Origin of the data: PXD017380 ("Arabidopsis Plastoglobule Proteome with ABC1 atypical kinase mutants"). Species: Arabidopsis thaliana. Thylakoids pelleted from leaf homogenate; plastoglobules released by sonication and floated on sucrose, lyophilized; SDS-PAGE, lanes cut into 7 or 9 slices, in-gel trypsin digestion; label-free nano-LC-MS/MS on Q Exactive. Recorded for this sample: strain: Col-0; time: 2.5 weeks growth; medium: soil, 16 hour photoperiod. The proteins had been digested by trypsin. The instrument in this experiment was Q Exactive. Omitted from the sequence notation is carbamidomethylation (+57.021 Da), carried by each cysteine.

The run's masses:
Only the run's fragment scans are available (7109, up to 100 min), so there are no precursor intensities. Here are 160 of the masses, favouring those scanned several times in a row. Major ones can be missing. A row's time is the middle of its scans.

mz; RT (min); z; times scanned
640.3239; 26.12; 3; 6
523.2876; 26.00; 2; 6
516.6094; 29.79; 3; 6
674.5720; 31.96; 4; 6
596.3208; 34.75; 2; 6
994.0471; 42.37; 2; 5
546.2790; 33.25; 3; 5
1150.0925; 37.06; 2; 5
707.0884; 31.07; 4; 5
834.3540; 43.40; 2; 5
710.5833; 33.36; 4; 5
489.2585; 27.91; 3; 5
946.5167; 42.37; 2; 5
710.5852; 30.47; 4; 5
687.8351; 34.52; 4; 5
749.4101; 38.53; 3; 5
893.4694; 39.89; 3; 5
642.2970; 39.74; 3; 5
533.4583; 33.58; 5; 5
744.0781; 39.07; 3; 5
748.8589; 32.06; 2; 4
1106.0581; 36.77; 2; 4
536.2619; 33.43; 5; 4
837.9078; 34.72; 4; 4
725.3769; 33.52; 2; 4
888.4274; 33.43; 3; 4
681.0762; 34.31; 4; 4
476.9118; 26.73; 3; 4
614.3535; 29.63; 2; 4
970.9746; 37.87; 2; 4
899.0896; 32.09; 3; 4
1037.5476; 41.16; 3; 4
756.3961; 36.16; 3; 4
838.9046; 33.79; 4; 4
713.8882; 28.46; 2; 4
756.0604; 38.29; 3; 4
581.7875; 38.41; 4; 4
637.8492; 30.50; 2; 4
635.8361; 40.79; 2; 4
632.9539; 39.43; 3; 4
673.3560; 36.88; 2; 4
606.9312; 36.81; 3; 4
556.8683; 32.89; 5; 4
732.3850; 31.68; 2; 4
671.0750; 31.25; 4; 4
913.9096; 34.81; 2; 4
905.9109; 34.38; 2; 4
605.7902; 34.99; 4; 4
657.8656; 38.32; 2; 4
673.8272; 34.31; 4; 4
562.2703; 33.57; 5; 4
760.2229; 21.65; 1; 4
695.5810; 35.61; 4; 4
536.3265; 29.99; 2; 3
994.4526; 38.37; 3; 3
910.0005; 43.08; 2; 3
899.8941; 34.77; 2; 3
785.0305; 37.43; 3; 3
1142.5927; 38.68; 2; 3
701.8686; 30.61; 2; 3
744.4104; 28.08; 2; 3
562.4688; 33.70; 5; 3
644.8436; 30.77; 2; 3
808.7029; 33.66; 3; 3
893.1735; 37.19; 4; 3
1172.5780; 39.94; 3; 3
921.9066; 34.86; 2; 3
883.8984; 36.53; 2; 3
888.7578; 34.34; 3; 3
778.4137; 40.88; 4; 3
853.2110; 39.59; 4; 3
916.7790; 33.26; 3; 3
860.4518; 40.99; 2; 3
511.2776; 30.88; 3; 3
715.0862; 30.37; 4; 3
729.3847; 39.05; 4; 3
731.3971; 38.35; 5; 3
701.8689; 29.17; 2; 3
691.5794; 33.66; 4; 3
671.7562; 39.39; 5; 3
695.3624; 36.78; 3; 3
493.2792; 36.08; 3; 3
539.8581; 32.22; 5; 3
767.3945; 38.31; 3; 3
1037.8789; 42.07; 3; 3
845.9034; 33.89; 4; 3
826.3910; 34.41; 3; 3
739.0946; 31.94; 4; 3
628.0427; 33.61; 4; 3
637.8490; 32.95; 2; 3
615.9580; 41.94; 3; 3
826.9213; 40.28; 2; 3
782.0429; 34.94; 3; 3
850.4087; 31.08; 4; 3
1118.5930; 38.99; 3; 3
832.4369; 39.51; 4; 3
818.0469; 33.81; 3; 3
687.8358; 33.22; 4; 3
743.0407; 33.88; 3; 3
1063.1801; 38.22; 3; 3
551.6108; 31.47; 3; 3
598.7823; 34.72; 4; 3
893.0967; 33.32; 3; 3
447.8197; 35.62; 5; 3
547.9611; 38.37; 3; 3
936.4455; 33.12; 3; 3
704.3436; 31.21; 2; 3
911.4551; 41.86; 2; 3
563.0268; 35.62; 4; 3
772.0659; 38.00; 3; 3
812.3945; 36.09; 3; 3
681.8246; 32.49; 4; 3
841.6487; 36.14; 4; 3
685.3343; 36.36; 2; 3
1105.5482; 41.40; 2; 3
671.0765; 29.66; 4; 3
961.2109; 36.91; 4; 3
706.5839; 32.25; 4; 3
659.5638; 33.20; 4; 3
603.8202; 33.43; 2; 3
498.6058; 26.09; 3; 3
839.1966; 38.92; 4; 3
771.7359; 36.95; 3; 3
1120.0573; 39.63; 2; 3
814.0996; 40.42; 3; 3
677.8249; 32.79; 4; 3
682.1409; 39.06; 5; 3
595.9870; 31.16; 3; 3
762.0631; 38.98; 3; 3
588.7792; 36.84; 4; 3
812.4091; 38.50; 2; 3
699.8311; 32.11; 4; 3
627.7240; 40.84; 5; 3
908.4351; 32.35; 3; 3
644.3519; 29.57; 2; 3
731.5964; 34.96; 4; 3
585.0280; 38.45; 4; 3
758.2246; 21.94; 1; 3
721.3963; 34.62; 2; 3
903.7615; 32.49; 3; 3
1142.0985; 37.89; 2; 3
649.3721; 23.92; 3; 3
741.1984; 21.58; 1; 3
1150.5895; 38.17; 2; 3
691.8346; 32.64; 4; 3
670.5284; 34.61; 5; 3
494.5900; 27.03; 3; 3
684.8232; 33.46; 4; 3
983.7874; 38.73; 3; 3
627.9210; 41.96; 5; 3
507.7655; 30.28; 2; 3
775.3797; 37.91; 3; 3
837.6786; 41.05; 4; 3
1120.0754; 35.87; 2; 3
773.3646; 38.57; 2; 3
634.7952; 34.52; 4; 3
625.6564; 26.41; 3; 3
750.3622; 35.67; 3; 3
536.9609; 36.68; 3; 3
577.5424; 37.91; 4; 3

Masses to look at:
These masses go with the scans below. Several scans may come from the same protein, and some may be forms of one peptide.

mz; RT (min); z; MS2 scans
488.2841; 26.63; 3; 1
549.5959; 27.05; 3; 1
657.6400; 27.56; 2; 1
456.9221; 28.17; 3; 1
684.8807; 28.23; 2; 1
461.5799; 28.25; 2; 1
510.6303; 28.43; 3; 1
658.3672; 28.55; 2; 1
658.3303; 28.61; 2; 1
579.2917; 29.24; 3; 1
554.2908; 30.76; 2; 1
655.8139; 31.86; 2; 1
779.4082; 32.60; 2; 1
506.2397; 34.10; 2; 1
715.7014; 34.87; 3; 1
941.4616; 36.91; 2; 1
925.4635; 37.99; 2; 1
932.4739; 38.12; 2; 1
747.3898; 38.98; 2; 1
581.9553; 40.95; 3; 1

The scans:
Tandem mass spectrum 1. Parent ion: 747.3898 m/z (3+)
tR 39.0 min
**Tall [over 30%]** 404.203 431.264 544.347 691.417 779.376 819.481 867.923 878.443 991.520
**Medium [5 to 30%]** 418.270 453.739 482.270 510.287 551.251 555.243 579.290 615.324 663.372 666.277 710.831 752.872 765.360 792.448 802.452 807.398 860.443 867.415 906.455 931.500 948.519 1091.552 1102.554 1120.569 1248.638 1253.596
First choice: no confident match

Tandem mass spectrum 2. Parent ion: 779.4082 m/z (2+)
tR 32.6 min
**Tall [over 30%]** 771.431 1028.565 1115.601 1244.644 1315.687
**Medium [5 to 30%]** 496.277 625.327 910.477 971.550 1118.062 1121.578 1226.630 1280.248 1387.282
First choice: LEAESGSLPADVIEK, probability 0.90
Protein: Pullulanase 1, chloroplastic (PU1, Q8GTR4)
Fragment matches: internal PADVI 496.277, internal PADVIE 625.327, y7 771.431, y9 971.550, y10 1028.565, y11 1115.601, y12-H2O 1226.630, y12 1244.644, y13 1315.687

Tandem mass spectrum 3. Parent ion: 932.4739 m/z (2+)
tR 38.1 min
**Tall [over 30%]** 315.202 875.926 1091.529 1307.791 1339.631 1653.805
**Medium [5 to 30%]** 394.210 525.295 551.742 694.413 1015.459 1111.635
First choice: LPGGSITFTCE(me)SWVAPK, probability 0.20 or LPGGSLTFTCE(me)SWVAPK, probability 0.20 or other, probability 0.60
Protein: Lipoxygenase 2, chloroplastic (LOX2, P38418), if the peptide is right
Fragment matches, assuming the first: y3 315.202, b5-H2O 394.210, b6 525.295, y16++ 875.926, y9 1091.529, y11 1339.631, y15 1653.805

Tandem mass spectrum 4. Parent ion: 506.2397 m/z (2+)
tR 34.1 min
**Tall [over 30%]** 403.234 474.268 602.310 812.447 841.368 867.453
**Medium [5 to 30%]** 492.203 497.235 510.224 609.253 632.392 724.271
First choice: GLDDIADIR with an aluminium ion in place of three protons (+23.958 Da) (unlocalised), probability 0.90
Protein: Lipoxygenase 2, chloroplastic (LOX2, P38418)
Fragment matches: y3 403.234, y4 474.268, precursor-H2O++ 497.235, b6 609.253, b7 724.271, y7 841.368

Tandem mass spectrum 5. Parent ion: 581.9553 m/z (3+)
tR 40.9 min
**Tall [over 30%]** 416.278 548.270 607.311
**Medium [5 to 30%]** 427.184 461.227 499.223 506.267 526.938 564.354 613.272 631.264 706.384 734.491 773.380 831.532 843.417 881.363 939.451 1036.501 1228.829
First choice: not identified

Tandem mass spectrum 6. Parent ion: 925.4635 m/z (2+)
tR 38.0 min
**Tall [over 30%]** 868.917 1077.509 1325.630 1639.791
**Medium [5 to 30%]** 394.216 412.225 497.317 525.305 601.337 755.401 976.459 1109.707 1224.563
First choice: LPGGSITFTCESWVAPK, probability 0.45 or LPGGSLTFTCESWVAPK, probability 0.45
Protein: Lipoxygenase 2, chloroplastic (LOX2, P38418)
Fragment matches, assuming the first: b5-H2O 394.216, b5 412.225, b6 525.305, b8-H2O 755.401, y16++ 868.917, y8 976.459, y9 1077.509, y10 1224.563, y11 1325.630, y15 1639.791

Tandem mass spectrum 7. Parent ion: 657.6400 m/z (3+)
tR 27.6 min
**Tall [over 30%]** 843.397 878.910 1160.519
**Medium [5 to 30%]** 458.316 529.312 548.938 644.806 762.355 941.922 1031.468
First choice: DVAYSFKEDEEEEKPR, probability 0.90
Protein: FACT complex subunit SPT16 (SPT16, O82491)
Fragment matches: y4 529.312, y10++ 644.806, y13++ 843.397, y14++ 878.910, y8 1031.468, y9 1160.519

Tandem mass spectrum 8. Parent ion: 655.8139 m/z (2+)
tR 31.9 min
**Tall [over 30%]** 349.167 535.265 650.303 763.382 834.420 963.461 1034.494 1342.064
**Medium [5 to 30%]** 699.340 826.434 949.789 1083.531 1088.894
First choice: EFAEAIDSVSDK, probability 0.99
Protein: Presequence protease 2, chloroplastic/mitochondrial (PREP2, Q8VY06)
Fragment matches: y3 349.167, y5 535.265, y6 650.303, y7 763.382, y8 834.420, y9 963.461, y10 1034.494

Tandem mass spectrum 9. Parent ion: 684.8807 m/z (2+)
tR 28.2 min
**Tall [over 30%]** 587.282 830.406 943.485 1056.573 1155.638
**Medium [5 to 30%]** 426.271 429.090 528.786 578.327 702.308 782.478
First choice: NVVLIKDPEDAR, probability 0.99
Protein: 4-alpha-glucanotransferase DPE2 (DPE2, Q8RXD9)
Fragment matches: b4 426.271, y9++ 528.786, y10++ 578.327, y5 587.282, y6 702.308, b7 782.478, y7 830.406, y8 943.485, y9 1056.573, y10 1155.638

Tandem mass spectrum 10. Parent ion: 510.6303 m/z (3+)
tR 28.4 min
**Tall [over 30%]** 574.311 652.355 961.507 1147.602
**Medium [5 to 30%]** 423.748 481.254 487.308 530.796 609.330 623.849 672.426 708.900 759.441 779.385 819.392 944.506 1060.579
First choice: IIGVSVDSSGKQALR, probability 0.99
Protein: Glycine dehydrogenase (decarboxylating) 2, mitochondrial (GLDP2, O80988)
Fragment matches: y8++ 423.748, y9++ 481.254, y4 487.308, y10++ 530.796, y11++ 574.311, y12++ 623.849, y13++ 652.355, y6 672.426, y14++ 708.900, y7 759.441, y9 961.507, y10 1060.579, y11 1147.602

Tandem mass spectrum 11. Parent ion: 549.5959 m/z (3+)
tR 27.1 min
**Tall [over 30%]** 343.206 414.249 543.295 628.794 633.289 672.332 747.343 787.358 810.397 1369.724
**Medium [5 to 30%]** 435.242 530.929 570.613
First choice: KEM(ox)DINLDEEAAPR, probability 0.99
Protein: Transcription elongation factor SPT6 homolog (SPT6, A8MS85)
Fragment matches: y3 343.206, y4 414.249, y5 543.295, b5 633.289, y6 672.332, b6 747.343, y7 787.358

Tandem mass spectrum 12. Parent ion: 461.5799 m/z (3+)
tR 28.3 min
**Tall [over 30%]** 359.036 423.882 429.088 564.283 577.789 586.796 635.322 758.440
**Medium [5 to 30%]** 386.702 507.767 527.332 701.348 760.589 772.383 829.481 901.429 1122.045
First choice: IPGTLEAHANGFR, probability 0.99
Protein: FACT complex subunit SPT16 (SPT16, O82491)
Fragment matches: y7++ 386.702, y12+++ 423.882, y9++ 507.767, y5 564.283, y11-H2O++ 577.789, y11++ 586.796, y12++ 635.322, y6 701.348, y7 772.383, y8 901.429

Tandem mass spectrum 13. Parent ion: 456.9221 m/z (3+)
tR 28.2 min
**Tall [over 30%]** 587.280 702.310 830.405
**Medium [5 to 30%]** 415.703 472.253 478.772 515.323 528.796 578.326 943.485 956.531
Same neutral mass as scan 9, in a different charge state and at about the same time. The peaks in common include that scan's y5, y6, y7, y8, y9++ and y10++.
First choice: NVVLIKDPEDAR, probability 0.99
Protein: 4-alpha-glucanotransferase DPE2 (DPE2, Q8RXD9)
Fragment matches: y7++ 415.703, y8++ 472.253, y9++ 528.796, y10++ 578.326, y5 587.280, y6 702.310, y7 830.405, y8 943.485

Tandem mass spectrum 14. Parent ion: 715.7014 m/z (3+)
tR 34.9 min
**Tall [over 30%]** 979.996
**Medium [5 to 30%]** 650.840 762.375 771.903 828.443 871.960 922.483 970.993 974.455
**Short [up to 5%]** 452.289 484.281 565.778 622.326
First choice: SVDTSLLEGLRPDSTEAQAR, probability 0.99
Protein: Pullulanase 1, chloroplastic (PU1, Q8GTR4)
Fragment matches: y10++ 565.778, y11++ 622.326, y12++ 650.840, y7 762.375, y14++ 771.903, y15++ 828.443, y16++ 871.960, y17++ 922.483, y18-H2O++ 970.993, y9 974.455, y18++ 979.996

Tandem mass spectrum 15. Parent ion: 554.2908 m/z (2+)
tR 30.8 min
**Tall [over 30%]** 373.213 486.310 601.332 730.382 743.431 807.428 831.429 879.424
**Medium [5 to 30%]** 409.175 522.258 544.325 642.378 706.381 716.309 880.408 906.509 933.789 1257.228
First choice: SNVTALIDM(ox)K, probability 0.99
Protein: Insulin-degrading enzyme-like 1, peroxisomal (PXM16, O22941)
Fragment matches: y3 409.175, y4 522.258, y6-CH4SO 642.378, y6 706.381, y7-CH4SO 743.431, y7 807.428

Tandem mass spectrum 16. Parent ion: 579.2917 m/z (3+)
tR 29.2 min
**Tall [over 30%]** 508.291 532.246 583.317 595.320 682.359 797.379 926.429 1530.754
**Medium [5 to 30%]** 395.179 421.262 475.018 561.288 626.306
First choice: IKEPDVQEDSSSFVR, probability 0.99
Protein: hypothetical protein (AT9943_LOCUS13494, A0A7G2EWY9)
Fragment matches: y3 421.262, y4 508.291, b5 583.317, y5 595.320, y6 682.359, y7 797.379, y8 926.429

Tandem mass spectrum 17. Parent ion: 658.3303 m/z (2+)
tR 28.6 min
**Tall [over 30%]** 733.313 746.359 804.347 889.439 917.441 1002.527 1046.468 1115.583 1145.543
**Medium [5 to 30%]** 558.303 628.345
First choice: AVVELANEEDAR, probability 0.90
Protein: Protein STABILIZED1 (STA1, Q9ZT71)
Fragment matches: y6 733.313, y7 804.347, y8 917.441, y9 1046.468, y10 1145.543

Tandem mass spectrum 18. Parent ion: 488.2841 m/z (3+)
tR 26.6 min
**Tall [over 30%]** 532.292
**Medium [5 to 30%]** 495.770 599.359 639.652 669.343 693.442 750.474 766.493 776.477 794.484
First choice: RPVIGGLTHPYPR, probability 0.80 or other, probability 0.20
Protein: Lipoxygenase 2, chloroplastic (LOX2, P38418), if the peptide is right
Fragment matches: y4 532.292, y5 669.343, b7 693.442, a8 766.493, b8-H2O 776.477, b8 794.484

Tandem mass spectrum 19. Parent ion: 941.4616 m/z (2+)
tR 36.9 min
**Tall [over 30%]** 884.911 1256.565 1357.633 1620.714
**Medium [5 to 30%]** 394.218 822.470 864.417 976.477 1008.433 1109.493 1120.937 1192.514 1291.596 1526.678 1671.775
First choice: LPGGSITFTCESW(diox)VAPK, probability 0.20 or LPGGSLTFTCESW(diox)VAPK, probability 0.20 or other, probability 0.60
Protein: Lipoxygenase 2, chloroplastic (LOX2, P38418), if the peptide is right
Fragment matches, assuming the first: y16++ 884.911, y8 1008.433, y9 1109.493, y10 1256.565, y11 1357.633, b15-H2O 1620.714, y15 1671.775

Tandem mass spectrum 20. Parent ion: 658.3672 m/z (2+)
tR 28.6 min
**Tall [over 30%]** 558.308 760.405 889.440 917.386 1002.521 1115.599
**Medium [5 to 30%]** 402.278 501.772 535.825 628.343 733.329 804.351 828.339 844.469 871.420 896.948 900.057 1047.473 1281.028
First choice: SLLLENEDKVR, probability 0.99
Protein: 4-alpha-glucanotransferase DPE2 (DPE2, Q8RXD9)
Fragment matches: y3 402.278, y8++ 501.772, y9++ 558.308, y5-H2O 628.343, y6 760.405, y7-H2O 871.420, y7 889.440, y8 1002.521, y9 1115.599

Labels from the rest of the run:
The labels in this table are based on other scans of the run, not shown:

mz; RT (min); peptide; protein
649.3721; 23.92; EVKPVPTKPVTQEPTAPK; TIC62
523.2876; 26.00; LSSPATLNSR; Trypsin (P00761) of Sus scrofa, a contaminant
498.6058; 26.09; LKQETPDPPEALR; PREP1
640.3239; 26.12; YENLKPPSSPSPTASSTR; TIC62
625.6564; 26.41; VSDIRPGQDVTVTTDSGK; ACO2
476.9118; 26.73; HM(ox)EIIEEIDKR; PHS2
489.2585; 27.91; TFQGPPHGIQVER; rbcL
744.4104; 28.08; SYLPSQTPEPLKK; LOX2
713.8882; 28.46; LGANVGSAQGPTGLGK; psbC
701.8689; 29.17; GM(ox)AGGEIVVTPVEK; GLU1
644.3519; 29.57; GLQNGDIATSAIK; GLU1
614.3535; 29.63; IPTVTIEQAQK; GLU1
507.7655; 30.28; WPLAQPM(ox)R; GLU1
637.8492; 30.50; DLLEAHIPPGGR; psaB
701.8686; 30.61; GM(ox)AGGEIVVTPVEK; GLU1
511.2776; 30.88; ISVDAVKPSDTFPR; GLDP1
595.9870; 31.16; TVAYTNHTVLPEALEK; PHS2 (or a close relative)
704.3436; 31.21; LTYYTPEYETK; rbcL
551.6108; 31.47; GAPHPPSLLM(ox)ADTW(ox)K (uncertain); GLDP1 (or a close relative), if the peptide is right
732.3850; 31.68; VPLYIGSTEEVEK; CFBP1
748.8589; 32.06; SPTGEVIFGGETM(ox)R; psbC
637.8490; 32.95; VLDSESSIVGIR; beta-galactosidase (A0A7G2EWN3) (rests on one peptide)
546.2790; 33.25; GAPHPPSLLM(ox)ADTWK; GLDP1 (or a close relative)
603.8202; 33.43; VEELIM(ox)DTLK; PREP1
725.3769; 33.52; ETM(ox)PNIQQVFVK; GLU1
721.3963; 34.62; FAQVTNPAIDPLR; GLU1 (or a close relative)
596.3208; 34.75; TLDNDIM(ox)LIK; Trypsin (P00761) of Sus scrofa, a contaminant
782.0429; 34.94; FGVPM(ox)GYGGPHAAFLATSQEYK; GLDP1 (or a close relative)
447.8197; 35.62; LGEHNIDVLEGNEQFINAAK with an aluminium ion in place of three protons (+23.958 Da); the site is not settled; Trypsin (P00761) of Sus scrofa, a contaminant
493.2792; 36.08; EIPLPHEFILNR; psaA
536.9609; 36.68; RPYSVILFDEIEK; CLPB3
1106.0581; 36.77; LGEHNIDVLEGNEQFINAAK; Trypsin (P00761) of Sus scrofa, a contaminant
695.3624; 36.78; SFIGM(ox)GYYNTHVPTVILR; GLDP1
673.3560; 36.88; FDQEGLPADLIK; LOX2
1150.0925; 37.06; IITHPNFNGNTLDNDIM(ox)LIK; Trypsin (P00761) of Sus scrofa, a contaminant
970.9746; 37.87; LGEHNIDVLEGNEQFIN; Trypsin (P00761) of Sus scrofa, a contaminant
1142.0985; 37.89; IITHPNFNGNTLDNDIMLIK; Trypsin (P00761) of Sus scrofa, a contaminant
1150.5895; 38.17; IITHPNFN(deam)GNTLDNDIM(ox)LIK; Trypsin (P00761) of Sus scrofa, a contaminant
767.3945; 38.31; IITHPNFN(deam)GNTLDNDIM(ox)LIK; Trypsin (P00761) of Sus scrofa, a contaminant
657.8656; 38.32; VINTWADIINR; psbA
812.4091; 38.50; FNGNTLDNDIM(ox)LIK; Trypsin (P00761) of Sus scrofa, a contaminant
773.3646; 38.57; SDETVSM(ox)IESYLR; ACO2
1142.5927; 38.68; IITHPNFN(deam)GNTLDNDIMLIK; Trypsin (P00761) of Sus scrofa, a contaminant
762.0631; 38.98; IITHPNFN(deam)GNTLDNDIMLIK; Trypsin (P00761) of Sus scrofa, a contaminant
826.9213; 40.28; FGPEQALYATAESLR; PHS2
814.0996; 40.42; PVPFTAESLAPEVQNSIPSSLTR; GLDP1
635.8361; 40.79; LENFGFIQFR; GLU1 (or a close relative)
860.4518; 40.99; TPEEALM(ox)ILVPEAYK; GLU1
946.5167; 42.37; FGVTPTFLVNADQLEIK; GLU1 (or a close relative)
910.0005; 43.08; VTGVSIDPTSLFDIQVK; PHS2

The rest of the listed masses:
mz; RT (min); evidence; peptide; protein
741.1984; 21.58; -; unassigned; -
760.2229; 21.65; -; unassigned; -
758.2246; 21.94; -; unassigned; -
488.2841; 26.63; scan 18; RPVIGGLTHPYPR (uncertain); LOX2, if the peptide is right
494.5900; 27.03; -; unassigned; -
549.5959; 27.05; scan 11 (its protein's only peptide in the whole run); KEM(ox)DINLDEEAAPR; SPT6 (rests on one peptide)
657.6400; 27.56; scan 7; DVAYSFKEDEEEEKPR; SPT16
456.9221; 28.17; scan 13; NVVLIKDPEDAR; DPE2
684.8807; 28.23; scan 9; NVVLIKDPEDAR; DPE2
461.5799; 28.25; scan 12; IPGTLEAHANGFR; SPT16
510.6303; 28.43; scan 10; IIGVSVDSSGKQALR; GLDP2
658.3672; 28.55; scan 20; SLLLENEDKVR; DPE2
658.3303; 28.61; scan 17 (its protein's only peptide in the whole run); AVVELANEEDAR; STA1 (rests on one peptide)
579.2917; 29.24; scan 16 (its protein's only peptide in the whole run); IKEPDVQEDSSSFVR; hypothetical protein (A0A7G2EWY9) (rests on one peptide)
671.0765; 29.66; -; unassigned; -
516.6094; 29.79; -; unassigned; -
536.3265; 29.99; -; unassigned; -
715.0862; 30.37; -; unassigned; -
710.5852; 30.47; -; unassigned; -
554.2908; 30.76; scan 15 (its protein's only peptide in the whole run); SNVTALIDM(ox)K; PXM16 (rests on one peptide)
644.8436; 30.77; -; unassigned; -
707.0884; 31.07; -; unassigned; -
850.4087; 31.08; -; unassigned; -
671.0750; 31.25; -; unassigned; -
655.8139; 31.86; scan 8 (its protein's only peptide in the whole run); EFAEAIDSVSDK; PREP2 (rests on one peptide)
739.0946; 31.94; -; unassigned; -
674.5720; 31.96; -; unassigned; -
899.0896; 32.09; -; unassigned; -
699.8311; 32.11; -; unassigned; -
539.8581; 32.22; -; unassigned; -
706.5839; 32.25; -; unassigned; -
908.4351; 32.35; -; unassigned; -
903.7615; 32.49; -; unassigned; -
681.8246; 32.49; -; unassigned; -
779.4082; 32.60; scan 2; LEAESGSLPADVIEK; PU1
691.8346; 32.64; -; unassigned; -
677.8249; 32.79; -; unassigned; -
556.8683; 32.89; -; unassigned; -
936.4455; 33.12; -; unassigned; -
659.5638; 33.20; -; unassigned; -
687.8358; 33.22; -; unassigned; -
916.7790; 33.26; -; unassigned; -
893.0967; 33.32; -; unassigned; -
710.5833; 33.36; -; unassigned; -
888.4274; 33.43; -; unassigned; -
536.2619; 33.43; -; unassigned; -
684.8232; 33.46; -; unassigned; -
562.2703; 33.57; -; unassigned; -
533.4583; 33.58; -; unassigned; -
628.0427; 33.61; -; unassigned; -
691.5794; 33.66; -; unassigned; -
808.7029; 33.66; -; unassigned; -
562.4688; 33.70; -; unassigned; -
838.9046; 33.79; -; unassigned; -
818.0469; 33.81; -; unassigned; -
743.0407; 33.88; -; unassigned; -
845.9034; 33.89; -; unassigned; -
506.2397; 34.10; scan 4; GLDDIADIR, carrying an aluminium ion in place of three protons (+23.958 Da) at an undetermined site; LOX2
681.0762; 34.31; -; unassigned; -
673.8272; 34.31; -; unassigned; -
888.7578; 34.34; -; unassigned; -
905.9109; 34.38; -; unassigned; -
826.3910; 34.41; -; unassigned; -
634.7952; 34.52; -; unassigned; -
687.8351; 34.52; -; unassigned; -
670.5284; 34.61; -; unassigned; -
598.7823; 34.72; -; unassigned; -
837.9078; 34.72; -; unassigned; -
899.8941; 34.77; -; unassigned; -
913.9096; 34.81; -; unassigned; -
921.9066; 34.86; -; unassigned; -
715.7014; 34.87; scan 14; SVDTSLLEGLRPDSTEAQAR; PU1
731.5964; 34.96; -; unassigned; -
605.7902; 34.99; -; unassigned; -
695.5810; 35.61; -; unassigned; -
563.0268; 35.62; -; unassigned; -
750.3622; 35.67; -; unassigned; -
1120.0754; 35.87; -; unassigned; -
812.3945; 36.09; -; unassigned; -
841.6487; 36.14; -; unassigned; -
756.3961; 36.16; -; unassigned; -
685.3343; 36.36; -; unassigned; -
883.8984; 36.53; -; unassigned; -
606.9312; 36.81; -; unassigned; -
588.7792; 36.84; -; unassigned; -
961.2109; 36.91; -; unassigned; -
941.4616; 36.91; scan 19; LPGGSITFTCESW(diox)VAPK (only a guess); LOX2, if the peptide is right
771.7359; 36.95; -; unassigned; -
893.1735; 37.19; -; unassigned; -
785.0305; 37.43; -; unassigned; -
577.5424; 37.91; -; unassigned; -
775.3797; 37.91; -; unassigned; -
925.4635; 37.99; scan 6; LPGGSITFTCESWVAPK (I or L uncertain); LOX2
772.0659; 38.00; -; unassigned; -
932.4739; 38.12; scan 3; LPGGSITFTCE(me)SWVAPK (only a guess); LOX2, if the peptide is right
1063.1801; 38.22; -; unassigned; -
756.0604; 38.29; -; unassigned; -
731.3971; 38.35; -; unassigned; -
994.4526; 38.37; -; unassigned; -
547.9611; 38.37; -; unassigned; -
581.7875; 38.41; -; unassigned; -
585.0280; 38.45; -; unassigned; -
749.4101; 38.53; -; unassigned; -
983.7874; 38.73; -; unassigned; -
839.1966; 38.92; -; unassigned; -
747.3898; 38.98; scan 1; unassigned; -
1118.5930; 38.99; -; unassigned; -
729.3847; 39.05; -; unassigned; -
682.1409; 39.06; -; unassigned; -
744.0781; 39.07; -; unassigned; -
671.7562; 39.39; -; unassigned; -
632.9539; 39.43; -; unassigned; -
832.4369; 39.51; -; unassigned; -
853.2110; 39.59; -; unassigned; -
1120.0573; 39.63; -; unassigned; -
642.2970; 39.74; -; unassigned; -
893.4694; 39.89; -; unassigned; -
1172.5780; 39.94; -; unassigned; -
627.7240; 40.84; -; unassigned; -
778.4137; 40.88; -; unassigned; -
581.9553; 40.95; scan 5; unassigned; -
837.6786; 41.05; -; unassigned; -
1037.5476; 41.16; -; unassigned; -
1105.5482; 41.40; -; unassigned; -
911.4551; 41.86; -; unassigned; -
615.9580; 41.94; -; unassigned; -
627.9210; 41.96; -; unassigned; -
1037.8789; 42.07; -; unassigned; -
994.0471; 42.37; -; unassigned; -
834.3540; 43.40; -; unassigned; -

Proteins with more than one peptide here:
- Scans 2 and 14: 2 peptides of Pullulanase 1, chloroplastic (PU1, Q8GTR4). These scans cover residues 135-149 and 403-422 of its 965 residues.
- Scans 4 and 6: 2 peptides of Lipoxygenase 2, chloroplastic (LOX2, P38418). These scans cover residues 94-102 and 172-188 of its 896 residues. Scans 3, 18 and 19 may belong here too.
- Scans 7 and 12: 2 peptides of FACT complex subunit SPT16 (SPT16, O82491). These scans cover residues 455-470 and 695-707 of its 1074 residues.
- Scans 9, 13 and 20: 2 peptides of 4-alpha-glucanotransferase DPE2 (DPE2, Q8RXD9). These scans cover residues 665-675 and 684-695 of its 955 residues.